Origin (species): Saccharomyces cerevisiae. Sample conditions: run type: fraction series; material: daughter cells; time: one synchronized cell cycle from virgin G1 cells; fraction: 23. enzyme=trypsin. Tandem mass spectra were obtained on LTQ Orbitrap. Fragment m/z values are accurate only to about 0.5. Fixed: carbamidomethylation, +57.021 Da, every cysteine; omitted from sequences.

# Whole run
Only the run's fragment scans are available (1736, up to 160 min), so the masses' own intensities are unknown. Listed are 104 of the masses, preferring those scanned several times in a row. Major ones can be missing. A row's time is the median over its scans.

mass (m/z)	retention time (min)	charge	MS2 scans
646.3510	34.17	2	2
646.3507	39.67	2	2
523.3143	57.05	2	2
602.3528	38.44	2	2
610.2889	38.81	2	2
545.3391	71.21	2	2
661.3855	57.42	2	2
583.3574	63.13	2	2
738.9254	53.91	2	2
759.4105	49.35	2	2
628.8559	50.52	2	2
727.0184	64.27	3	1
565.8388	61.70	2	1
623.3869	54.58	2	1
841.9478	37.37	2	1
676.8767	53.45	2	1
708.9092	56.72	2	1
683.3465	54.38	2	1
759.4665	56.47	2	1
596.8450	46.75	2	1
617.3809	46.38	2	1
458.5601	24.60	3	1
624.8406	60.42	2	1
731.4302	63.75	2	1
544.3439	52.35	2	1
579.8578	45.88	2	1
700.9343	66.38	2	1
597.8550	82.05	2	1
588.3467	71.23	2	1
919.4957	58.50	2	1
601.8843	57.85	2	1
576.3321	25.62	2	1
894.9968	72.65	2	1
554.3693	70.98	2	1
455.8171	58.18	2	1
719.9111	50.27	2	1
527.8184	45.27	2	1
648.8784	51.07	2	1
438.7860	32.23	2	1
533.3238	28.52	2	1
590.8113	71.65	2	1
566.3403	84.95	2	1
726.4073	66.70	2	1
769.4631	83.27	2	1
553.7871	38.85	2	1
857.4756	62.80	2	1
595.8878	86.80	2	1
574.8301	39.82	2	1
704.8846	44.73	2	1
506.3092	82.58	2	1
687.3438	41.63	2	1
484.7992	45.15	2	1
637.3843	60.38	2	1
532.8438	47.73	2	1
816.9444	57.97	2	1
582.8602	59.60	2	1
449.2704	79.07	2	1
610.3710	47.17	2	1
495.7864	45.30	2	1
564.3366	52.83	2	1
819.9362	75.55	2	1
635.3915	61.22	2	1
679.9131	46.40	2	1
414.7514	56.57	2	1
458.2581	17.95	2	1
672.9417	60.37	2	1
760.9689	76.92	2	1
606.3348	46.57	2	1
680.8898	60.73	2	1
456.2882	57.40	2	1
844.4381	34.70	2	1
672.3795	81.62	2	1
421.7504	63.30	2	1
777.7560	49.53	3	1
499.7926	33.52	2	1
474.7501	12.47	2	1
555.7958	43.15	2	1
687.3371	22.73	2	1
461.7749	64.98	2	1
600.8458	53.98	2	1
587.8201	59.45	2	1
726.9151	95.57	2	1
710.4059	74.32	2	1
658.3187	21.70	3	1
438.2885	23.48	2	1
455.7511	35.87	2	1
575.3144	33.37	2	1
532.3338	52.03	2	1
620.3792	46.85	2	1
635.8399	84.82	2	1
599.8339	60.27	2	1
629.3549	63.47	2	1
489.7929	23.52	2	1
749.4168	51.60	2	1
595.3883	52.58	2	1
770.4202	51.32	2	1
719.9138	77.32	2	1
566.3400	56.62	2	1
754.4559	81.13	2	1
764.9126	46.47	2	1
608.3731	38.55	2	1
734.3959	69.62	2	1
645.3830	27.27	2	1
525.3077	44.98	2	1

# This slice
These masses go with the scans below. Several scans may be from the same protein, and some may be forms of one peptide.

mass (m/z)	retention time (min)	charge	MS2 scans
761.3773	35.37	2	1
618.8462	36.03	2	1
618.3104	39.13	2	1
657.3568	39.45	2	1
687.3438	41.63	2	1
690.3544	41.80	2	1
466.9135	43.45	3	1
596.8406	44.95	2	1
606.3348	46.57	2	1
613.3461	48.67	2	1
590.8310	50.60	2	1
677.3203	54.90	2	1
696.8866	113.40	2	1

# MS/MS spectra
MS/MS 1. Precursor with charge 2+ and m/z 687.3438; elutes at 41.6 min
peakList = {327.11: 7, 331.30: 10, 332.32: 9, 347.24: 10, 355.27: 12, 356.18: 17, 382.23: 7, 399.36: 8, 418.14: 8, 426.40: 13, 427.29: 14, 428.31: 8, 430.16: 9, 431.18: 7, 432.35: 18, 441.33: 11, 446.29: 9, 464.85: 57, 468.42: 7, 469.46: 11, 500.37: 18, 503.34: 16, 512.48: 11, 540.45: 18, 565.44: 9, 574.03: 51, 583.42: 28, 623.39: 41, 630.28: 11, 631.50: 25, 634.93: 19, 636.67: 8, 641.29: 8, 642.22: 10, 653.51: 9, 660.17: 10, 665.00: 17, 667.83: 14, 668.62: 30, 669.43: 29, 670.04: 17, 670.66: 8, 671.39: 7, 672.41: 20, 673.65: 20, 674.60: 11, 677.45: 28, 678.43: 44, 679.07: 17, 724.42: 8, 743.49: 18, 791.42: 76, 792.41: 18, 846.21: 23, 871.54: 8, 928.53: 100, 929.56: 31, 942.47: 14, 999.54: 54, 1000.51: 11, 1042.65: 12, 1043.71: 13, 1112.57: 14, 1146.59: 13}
Top hit: GAVFAHCQAGLSR
Assignment confidence: 0.99
Next best: none in contention
From: Tyrosine-protein phosphatase YVH1 (YVH1, Q02256)
Fragment ions:
| m/z | ion |
|---|---|
| 347.24 | a(4)+ |
| 432.35 | y(4)+ |
| 446.29 | b(5)+ |
| 464.85 | y(8)++ |
| 500.37 | y(9)++ or b(10)++ |
| 503.34 | y(5)+ |
| 574.03 | y(10)++ |
| 583.42 | b(6)+ |
| 623.39 | y(11)++ |
| 631.50 | y(6)+ |
| 678.43 | parent-H2O++ |
| 743.49 | b(7)+ |
| 791.42 | y(7)+ |
| 792.41 | y(7)+ isotope |
| 871.54 | b(8)+ |
| 928.53 | y(8)+ |
| 929.56 | y(8)+ isotope |
| 942.47 | b(9)+ |
| 999.54 | y(9)+ |
| 1000.51 | y(9)+ isotope |
| 1112.57 | b(11)+ |
| 1146.59 | y(10)+ |

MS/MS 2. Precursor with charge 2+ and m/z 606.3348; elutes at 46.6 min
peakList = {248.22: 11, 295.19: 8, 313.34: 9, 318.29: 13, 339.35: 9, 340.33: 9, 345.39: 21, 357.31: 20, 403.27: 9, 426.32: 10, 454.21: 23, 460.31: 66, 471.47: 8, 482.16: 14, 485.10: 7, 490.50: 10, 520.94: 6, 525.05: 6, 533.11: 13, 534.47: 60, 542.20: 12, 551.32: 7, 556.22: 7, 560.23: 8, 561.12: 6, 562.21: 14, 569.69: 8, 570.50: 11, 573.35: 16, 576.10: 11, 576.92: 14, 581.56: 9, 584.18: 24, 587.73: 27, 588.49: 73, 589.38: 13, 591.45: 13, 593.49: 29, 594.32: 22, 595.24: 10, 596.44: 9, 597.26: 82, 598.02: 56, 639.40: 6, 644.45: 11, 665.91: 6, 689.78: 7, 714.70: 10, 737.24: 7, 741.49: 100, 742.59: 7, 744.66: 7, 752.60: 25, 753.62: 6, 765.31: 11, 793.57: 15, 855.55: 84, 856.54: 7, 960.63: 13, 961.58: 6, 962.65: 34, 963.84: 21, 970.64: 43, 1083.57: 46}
Top hit: KLDNPAIGPMR
Assignment confidence: 0.99
Next best: none in contention
From: Heme A synthase COX15 (COX15, P40086)
Fragment ions:
| m/z | ion |
|---|---|
| 339.35 | b(3)-H2O+ |
| 340.33 | b(3)-NH3+ |
| 357.31 | b(3)+ |
| 403.27 | y(3)+ |
| 454.21 | b(4)-NH3+ |
| 460.31 | y(4)+ |
| 471.47 | b(4)+ |
| 551.32 | b(5)-NH3+ |
| 573.35 | y(5)+ |
| 597.26 | parent-H2O++ |
| 639.40 | b(6)+ |
| 644.45 | y(6)+ |
| 741.49 | y(7)+ |
| 742.59 | y(7)+ isotope |
| 752.60 | b(7)+ |
| 753.62 | b(7)+ isotope |
| 855.55 | y(8)+ |
| 856.54 | y(8)+ isotope |
| 970.64 | y(9)+ |
| 1083.57 | y(10)+ |

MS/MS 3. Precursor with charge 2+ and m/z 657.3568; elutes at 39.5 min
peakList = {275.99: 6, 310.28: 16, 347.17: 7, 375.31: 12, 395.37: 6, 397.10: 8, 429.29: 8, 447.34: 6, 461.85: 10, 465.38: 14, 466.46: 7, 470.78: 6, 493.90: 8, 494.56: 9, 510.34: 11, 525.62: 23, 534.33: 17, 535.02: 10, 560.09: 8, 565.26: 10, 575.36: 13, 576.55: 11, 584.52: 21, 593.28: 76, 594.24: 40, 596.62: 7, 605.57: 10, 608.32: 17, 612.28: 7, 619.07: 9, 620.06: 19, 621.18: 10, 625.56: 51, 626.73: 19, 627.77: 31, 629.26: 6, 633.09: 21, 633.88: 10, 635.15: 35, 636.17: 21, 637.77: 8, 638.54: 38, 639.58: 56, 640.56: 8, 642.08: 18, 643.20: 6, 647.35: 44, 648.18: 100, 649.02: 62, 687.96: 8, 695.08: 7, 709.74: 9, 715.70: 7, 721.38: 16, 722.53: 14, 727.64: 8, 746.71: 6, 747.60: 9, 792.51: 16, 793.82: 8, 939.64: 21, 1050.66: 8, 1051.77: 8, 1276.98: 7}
Top hit: VFQFAKPPHDK
Assignment confidence: 0.99
Next best: none in contention
From: Thiosulfate sulfurtransferase RDL2, mitochondrial (RDL2, Q08742)
Fragment ions:
| m/z | ion |
|---|---|
| 347.17 | a(3)+ |
| 375.31 | b(3)+ |
| 534.33 | y(9)++ |
| 565.26 | a(5)+ |
| 584.52 | b(10)++ |
| 593.28 | y(5)+ |
| 608.32 | y(10)++ |
| 648.18 | parent-H2O++ |
| 721.38 | y(6)+ or b(6)+ |
| 792.51 | y(7)+ |
| 1050.66 | y(9)-NH3+ |

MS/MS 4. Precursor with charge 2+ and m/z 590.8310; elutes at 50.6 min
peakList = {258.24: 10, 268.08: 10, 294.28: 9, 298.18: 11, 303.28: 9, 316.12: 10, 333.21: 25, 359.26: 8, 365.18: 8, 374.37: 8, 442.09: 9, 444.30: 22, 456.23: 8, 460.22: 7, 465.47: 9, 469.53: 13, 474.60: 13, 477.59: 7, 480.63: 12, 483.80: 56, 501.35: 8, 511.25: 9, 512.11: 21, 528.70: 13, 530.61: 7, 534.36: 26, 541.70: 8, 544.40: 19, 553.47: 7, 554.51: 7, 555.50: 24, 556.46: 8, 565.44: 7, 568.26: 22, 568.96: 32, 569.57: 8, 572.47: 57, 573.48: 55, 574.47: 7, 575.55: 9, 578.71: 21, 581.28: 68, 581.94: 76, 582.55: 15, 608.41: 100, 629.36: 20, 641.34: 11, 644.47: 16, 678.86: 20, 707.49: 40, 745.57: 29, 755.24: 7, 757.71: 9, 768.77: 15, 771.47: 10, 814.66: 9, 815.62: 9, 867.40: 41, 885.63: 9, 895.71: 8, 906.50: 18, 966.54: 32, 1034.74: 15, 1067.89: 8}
Top hit: ITVCVPHVQK
Assignment confidence: 0.99
Next best: none in contention
From: Probable tubulin--tyrosine ligase PBY1 (PBY1, P38254)
Fragment ions:
| m/z | ion |
|---|---|
| 374.37 | y(3)+ |
| 456.23 | b(4)-H2O+ |
| 483.80 | y(8)++ |
| 511.25 | y(4)+ |
| 534.36 | y(9)++ |
| 581.94 | parent-H2O++ |
| 608.41 | y(5)+ |
| 707.49 | y(6)+ |
| 867.40 | y(7)+ |
| 906.50 | b(8)+ |
| 966.54 | y(8)+ |

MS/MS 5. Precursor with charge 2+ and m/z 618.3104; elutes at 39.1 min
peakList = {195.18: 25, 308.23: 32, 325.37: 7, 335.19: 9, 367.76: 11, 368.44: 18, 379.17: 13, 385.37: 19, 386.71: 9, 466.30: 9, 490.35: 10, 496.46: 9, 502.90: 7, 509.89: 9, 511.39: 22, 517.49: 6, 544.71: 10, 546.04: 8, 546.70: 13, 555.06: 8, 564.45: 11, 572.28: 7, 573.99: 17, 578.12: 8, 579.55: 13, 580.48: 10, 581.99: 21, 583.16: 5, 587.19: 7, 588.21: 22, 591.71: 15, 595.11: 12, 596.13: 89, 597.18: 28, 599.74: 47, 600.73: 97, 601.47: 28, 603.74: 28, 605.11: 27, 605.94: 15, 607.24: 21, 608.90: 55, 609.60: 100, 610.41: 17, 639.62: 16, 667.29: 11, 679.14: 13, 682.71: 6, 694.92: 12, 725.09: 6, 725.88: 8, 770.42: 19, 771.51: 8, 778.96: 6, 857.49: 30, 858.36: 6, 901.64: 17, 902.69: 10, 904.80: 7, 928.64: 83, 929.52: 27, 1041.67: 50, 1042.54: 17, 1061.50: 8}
Top hit: GHIASMQGLCR[+6.0201]
Assignment confidence: 0.99
Next best: none in contention
From: SAGA complex/NuA4 acetyltransferase complex subunit TRA1 (TRA1, P38811)
Fragment ions:
| m/z | ion |
|---|---|
| 195.18 | b(2)+ |
| 308.23 | b(3)+ |
| 379.17 | b(4)+ |
| 466.30 | b(5)+ |
| 511.39 | y(4)+ |
| 609.60 | parent-H2O++ |
| 770.42 | y(6)+ |
| 771.51 | y(6)+ isotope |
| 857.49 | y(7)+ |
| 858.36 | y(7)+ isotope |
| 928.64 | y(8)+ |
| 929.52 | y(8)+ isotope |
| 1041.67 | y(9)+ |
| 1042.54 | y(9)+ isotope |

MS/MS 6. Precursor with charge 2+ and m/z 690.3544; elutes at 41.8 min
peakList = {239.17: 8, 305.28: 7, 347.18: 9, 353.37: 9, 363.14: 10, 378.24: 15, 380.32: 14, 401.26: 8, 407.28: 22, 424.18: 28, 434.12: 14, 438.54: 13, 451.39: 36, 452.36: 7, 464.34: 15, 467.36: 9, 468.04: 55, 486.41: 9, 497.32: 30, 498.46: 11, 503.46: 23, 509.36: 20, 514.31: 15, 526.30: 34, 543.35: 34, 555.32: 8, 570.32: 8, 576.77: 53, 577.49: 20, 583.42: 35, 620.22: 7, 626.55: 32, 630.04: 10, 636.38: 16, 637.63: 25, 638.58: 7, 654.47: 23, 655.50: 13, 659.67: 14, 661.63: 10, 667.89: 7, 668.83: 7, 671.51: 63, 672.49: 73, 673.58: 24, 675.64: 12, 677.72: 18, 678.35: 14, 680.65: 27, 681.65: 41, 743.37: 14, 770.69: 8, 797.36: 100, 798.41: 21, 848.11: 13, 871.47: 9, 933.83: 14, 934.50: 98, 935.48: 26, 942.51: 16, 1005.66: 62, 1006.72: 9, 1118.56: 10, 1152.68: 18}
Against scan 1, this peptide measures about 6.02 Da heavier. The peaks in common include scan 1's b(6)+, b(7)+, b(8)+ and b(9)+. Moved by the same mass: that scan's y(4)+ to 438.54, y(5)+ to 509.36, y(6)+ to 637.63, y(7)+ to 797.36, y(8)+ to 934.50.
Top hit: GAVFAHCQAGLSR[+6.0201]
Assignment confidence: 0.99
Next best: none in contention
From: Tyrosine-protein phosphatase YVH1 (YVH1, Q02256)
Fragment ions:
| m/z | ion |
|---|---|
| 347.18 | a(4)+ |
| 438.54 | y(4)+ |
| 468.04 | y(8)++ |
| 503.46 | y(9)++ |
| 509.36 | y(5)+ |
| 576.77 | y(10)++ |
| 583.42 | b(6)+ |
| 626.55 | y(11)++ |
| 637.63 | y(6)+ |
| 638.58 | y(6)+ isotope |
| 681.65 | parent-H2O++ |
| 743.37 | b(7)+ |
| 797.36 | y(7)+ |
| 798.41 | y(7)+ isotope |
| 871.47 | b(8)+ |
| 934.50 | y(8)+ |
| 935.48 | y(8)+ isotope |
| 942.51 | b(9)+ |
| 1005.66 | y(9)+ |
| 1006.72 | y(9)+ isotope |
| 1152.68 | y(10)+ |

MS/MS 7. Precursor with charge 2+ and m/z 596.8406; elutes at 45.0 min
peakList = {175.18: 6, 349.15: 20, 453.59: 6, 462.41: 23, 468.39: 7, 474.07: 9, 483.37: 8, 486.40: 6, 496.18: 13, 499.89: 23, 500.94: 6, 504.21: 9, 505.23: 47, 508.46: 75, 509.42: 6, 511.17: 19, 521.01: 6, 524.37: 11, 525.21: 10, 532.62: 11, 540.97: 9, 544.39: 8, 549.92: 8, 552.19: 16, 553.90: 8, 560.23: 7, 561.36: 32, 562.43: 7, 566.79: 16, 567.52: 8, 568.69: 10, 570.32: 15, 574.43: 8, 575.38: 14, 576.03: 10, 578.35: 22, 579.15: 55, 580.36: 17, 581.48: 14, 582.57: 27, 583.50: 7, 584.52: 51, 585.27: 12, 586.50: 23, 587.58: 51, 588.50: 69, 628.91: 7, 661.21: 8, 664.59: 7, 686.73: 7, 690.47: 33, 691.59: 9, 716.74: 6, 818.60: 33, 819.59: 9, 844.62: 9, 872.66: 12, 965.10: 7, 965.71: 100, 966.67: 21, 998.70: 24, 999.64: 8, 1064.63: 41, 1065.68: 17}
Top hit: KVFQEVISSR
Assignment confidence: 0.99
Next best: none in contention
From: NADH kinase POS5, mitochondrial (POS5, Q06892)
Fragment ions:
| m/z | ion |
|---|---|
| 175.18 | y(1)+ |
| 349.15 | y(3)+ |
| 462.41 | y(4)+ |
| 483.37 | y(8)++ |
| 486.40 | b(4)-NH3+ |
| 544.39 | y(5)-NH3+ |
| 561.36 | y(5)+ |
| 562.43 | y(5)+ isotope |
| 587.58 | parent-H2O++ |
| 690.47 | y(6)+ |
| 691.59 | y(6)+ isotope |
| 818.60 | y(7)+ |
| 819.59 | y(7)+ isotope |
| 844.62 | b(7)+ |
| 965.71 | y(8)+ |
| 966.67 | y(8)+ isotope |
| 1064.63 | y(9)+ |
| 1065.68 | y(9)+ isotope |

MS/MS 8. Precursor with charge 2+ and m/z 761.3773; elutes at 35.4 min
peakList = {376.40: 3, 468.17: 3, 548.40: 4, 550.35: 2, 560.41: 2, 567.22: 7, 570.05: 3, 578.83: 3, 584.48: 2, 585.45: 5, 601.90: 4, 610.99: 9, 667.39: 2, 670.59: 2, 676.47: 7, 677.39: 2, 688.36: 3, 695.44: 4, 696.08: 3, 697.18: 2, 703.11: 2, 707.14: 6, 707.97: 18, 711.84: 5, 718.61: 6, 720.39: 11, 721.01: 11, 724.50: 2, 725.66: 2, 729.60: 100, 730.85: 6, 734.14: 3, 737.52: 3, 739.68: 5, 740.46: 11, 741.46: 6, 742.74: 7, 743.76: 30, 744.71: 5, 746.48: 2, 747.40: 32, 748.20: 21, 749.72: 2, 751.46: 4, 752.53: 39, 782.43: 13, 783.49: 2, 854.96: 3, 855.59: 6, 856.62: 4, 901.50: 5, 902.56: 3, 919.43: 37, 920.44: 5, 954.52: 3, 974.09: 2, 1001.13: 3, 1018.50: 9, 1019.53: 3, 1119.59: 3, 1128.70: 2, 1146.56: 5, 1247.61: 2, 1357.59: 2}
Top hit: GLMTTVHSM[+15.9949]TATQK
Assignment confidence: 0.99
Next best: none in contention
From: Glyceraldehyde-3-phosphate dehydrogenase 2 (TDH2, P00358) (or a close relative)
Fragment ions:
| m/z | ion |
|---|---|
| 548.40 | y(5)+ |
| 560.41 | y(10)++ |
| 585.45 | b(6)-H2O+ |
| 610.99 | y(11)++ |
| 676.47 | y(12)++ |
| 695.44 | y(6)+ |
| 740.46 | b(7)+ |
| 741.46 | b(7)+ isotope |
| 752.53 | parent-H2O++ |
| 782.43 | y(7)+ |
| 783.49 | y(7)+ isotope |
| 901.50 | y(8)-H2O+ |
| 902.56 | y(8)-H2O+ isotope |
| 919.43 | y(8)+ |
| 920.44 | y(8)+ isotope |
| 1018.50 | y(9)+ |
| 1019.53 | y(9)+ isotope |
| 1119.59 | y(10)+ |
| 1146.56 | b(11)+ |
| 1247.61 | b(12)+ |
| 1357.59 | b(13)-H2O+ |

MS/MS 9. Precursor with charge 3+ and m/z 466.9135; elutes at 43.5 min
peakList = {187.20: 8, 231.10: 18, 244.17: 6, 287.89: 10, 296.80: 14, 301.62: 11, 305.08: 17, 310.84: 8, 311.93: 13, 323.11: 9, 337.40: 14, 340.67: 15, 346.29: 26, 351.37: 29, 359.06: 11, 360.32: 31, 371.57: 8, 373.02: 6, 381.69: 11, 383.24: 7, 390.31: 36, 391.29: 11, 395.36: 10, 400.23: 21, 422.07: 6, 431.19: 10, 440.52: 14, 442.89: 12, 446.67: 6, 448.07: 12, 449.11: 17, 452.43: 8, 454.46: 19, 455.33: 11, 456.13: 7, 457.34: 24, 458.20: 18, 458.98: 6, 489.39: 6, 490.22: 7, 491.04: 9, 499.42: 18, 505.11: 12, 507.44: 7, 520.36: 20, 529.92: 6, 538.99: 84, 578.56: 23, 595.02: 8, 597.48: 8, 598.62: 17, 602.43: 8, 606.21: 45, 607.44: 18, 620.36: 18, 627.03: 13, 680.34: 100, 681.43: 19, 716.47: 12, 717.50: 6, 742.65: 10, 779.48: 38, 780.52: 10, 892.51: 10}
Top hit: GKHPSIVCEFPK
Assignment confidence: 0.99
Next best: none in contention
From: Elongator complex protein 1 (IKI3, Q06706)
Fragment ions:
| m/z | ion |
|---|---|
| 244.17 | y(2)+ |
| 310.84 | b(6)++ |
| 323.11 | b(3)+ |
| 360.32 | b(7)++ |
| 390.31 | y(6)++ |
| 440.52 | b(8)++ |
| 446.67 | y(7)++ |
| 489.39 | b(5)-H2O+ |
| 505.11 | b(9)++ |
| 507.44 | b(5)+ |
| 520.36 | y(4)+ |
| 529.92 | y(9)-H2O++ |
| 538.99 | y(9)++ |
| 578.56 | b(10)++ |
| 620.36 | b(6)+ |
| 627.03 | b(11)++ |
| 680.34 | y(5)+ |
| 681.43 | y(5)+ isotope |
| 779.48 | y(6)+ |
| 780.52 | y(6)+ isotope |
| 892.51 | y(7)+ |

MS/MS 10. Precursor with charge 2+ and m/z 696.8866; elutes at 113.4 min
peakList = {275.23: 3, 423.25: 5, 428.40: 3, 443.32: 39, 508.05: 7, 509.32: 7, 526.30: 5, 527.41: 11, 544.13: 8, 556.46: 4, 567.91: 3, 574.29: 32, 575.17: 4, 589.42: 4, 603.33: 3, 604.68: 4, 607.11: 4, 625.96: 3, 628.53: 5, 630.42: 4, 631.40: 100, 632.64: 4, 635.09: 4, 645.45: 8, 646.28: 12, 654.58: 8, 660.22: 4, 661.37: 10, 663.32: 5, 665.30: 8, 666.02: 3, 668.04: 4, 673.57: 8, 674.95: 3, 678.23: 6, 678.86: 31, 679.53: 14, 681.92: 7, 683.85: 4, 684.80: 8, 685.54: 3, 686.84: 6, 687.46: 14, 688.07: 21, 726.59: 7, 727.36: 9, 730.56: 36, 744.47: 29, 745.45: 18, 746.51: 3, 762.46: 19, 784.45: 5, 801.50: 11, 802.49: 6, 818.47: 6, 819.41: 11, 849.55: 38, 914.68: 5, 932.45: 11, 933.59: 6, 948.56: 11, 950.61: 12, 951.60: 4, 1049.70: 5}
Top hit: unidentified

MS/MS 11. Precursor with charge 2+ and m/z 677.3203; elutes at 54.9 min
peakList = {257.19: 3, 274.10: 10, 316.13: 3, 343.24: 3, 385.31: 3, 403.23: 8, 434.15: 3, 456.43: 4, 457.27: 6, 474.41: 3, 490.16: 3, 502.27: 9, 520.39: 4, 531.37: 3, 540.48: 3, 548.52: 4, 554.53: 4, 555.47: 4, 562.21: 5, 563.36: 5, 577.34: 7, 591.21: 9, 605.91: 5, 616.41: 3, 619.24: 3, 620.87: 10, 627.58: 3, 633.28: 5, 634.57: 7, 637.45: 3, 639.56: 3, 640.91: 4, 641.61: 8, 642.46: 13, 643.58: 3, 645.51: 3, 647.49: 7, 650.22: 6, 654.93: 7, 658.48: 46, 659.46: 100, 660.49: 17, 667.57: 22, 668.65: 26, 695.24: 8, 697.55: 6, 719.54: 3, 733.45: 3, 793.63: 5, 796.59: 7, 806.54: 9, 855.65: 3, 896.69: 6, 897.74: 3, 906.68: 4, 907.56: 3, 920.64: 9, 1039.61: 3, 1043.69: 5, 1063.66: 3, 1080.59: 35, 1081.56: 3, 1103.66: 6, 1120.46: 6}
Top hit: LCCNFPNTLSK
Assignment confidence: 0.99
Next best: none in contention
From: ATP-dependent helicase FUN30 (FUN30, P31380)
Fragment ions:
| m/z | ion |
|---|---|
| 274.10 | b(2)+ |
| 434.15 | b(3)+ |
| 520.39 | a(4)+ |
| 531.37 | b(4)-NH3+ |
| 620.87 | y(10)++ |
| 642.46 | y(6)-NH3+ |
| 643.58 | y(6)-NH3+ isotope |
| 659.46 | y(6)+ |
| 660.49 | y(6)+ isotope |
| 668.65 | parent-H2O++ |
| 695.24 | b(5)+ |
| 806.54 | y(7)+ |
| 920.64 | y(8)+ |
| 1080.59 | y(9)+ |
| 1081.56 | y(9)+ isotope |
| 1103.66 | b(9)-NH3+ |
| 1120.46 | b(9)+ |

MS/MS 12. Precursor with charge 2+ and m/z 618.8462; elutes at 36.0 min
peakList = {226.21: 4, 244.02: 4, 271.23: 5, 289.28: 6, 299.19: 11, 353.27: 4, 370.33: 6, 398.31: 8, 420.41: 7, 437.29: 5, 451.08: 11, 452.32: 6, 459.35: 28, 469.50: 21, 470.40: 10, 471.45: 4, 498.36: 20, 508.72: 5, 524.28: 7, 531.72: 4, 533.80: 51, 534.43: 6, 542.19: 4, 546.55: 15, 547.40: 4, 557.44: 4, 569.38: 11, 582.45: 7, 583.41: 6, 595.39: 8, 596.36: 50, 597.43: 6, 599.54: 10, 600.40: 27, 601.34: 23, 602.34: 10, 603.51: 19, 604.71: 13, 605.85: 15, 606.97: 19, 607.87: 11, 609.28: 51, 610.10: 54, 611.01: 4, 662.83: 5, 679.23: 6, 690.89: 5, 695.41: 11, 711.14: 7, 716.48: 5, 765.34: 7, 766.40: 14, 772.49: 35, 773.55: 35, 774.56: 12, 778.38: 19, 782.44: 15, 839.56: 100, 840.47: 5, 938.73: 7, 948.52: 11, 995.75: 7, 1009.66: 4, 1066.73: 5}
Top hit: VAAGVGSVHGINR
Assignment confidence: 0.99
Next best: none in contention
From: Protein CASP (COY1, P34237)
Fragment ions:
| m/z | ion |
|---|---|
| 289.28 | y(2)+ |
| 299.19 | b(4)+ |
| 370.33 | a(5)+ |
| 398.31 | b(5)+ |
| 420.41 | y(8)++ |
| 437.29 | b(6)-H2O+ |
| 459.35 | y(4)+ |
| 498.36 | y(10)++ |
| 524.28 | b(7)-H2O+ |
| 533.80 | y(11)++ |
| 542.19 | b(7)+ |
| 569.38 | y(12)++ |
| 596.36 | y(5)+ |
| 597.43 | y(5)+ isotope |
| 610.10 | parent-H2O++ |
| 695.41 | y(6)+ |
| 765.34 | y(7)-NH3+ |
| 778.38 | b(9)+ |
| 782.44 | y(7)+ |
| 839.56 | y(8)+ |
| 840.47 | y(8)+ isotope |
| 948.52 | b(11)+ |
| 1066.73 | y(11)+ |

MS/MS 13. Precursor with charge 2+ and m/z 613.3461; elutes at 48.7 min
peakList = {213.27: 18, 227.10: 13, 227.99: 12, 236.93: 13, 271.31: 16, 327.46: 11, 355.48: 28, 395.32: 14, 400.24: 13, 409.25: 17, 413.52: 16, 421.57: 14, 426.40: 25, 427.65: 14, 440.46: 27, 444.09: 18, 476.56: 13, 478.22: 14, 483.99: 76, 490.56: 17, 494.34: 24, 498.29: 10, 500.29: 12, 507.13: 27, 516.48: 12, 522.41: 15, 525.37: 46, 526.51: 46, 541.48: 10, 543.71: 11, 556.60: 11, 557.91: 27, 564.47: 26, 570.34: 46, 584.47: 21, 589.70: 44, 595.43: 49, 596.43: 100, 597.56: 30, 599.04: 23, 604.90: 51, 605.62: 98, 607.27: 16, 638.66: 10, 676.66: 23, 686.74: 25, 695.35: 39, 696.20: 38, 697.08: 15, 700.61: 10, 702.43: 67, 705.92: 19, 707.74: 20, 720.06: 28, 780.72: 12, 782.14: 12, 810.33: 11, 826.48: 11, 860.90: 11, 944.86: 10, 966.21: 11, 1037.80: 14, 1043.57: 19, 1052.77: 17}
Top hit: LFAAQGIVHNR
Assignment confidence: 0.90
Next best: none in contention
From: Elongator complex protein 4 (ELP4, Q02884)
Fragment ions:
| m/z | ion |
|---|---|
| 409.25 | y(3)-NH3+ |
| 426.40 | y(3)+ |
| 525.37 | y(4)+ |
| 570.34 | b(6)-H2O+ |
| 695.35 | y(6)+ |

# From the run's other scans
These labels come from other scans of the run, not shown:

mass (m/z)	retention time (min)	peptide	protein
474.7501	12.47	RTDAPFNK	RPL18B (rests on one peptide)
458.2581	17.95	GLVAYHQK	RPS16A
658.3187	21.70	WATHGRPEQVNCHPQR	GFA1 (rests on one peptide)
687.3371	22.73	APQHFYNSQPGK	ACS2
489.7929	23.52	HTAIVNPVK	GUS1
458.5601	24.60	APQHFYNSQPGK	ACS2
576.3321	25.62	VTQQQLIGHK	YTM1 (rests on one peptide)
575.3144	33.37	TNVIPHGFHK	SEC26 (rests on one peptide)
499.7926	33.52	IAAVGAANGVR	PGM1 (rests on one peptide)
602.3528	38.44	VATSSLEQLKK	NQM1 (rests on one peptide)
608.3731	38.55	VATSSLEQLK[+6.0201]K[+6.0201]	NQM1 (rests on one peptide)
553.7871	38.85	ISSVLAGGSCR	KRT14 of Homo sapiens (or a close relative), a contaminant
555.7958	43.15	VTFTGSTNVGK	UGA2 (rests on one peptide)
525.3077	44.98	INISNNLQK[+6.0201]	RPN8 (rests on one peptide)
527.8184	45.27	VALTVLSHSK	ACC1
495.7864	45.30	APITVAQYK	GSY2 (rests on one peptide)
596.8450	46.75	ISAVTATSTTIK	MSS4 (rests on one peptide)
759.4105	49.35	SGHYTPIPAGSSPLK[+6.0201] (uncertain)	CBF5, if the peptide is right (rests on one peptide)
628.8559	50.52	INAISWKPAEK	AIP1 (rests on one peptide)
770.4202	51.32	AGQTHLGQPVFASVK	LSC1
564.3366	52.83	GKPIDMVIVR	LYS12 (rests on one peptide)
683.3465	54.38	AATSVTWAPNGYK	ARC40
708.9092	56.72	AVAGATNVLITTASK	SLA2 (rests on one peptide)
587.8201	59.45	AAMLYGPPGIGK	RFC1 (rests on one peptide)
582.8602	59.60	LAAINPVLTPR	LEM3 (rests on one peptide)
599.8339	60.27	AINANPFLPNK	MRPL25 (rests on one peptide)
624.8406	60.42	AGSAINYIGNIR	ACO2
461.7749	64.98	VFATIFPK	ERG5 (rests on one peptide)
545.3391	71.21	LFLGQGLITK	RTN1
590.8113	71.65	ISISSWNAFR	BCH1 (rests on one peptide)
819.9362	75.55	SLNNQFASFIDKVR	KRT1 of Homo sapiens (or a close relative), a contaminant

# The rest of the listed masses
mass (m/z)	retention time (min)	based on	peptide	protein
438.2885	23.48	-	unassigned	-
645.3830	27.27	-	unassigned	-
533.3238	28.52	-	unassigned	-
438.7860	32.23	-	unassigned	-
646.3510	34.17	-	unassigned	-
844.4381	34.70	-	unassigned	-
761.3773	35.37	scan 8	GLMTTVHSM[+15.9949]TATQK	TDH2 (or a close relative)
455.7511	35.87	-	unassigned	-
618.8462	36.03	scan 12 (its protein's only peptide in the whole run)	VAAGVGSVHGINR	COY1 (rests on one peptide)
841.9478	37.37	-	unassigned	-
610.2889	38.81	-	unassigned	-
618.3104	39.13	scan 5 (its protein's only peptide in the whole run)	GHIASMQGLCR[+6.0201]	TRA1 (rests on one peptide)
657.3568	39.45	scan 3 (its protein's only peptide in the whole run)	VFQFAKPPHDK	RDL2 (rests on one peptide)
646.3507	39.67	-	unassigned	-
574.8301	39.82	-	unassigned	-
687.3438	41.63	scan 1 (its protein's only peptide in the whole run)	GAVFAHCQAGLSR	YVH1 (rests on one peptide)
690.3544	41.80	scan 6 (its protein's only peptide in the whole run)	GAVFAHCQAGLSR[+6.0201]	YVH1 (rests on one peptide)
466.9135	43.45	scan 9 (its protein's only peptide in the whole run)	GKHPSIVCEFPK	IKI3 (rests on one peptide)
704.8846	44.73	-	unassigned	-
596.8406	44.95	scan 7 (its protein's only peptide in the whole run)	KVFQEVISSR	POS5 (rests on one peptide)
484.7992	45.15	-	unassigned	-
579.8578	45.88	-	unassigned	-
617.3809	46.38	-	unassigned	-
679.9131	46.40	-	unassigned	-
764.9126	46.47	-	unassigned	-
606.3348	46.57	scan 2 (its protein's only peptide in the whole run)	KLDNPAIGPMR	COX15 (rests on one peptide)
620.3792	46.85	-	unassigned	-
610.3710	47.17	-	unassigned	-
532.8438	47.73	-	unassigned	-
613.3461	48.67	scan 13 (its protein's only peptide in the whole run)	LFAAQGIVHNR	ELP4 (rests on one peptide)
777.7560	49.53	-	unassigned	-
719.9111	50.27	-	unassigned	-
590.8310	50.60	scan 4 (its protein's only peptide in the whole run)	ITVCVPHVQK	PBY1 (rests on one peptide)
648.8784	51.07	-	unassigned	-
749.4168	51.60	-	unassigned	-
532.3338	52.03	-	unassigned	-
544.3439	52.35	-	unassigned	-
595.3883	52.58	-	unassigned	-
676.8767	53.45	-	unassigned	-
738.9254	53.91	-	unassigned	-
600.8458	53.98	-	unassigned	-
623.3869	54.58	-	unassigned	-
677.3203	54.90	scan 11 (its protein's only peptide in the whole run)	LCCNFPNTLSK	FUN30 (rests on one peptide)
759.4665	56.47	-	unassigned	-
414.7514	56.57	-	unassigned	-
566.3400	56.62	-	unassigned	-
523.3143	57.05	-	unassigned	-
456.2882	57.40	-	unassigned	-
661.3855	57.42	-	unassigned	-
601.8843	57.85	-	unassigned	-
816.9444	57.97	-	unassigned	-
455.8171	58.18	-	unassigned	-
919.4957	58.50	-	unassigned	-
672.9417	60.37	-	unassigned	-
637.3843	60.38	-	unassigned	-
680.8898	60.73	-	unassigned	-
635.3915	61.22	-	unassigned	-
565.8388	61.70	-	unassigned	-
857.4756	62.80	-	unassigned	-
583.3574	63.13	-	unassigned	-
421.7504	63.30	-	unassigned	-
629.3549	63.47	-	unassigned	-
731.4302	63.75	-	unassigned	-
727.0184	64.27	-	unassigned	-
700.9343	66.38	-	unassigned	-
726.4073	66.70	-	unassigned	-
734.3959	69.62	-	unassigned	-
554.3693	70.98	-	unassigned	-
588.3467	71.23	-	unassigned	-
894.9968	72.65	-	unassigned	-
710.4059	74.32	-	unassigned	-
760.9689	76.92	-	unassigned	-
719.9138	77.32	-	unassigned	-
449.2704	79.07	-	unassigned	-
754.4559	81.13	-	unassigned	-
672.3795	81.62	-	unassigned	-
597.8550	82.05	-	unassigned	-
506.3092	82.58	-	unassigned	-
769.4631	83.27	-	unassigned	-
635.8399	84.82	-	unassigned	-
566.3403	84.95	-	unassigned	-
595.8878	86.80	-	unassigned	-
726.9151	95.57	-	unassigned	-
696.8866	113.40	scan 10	unassigned	-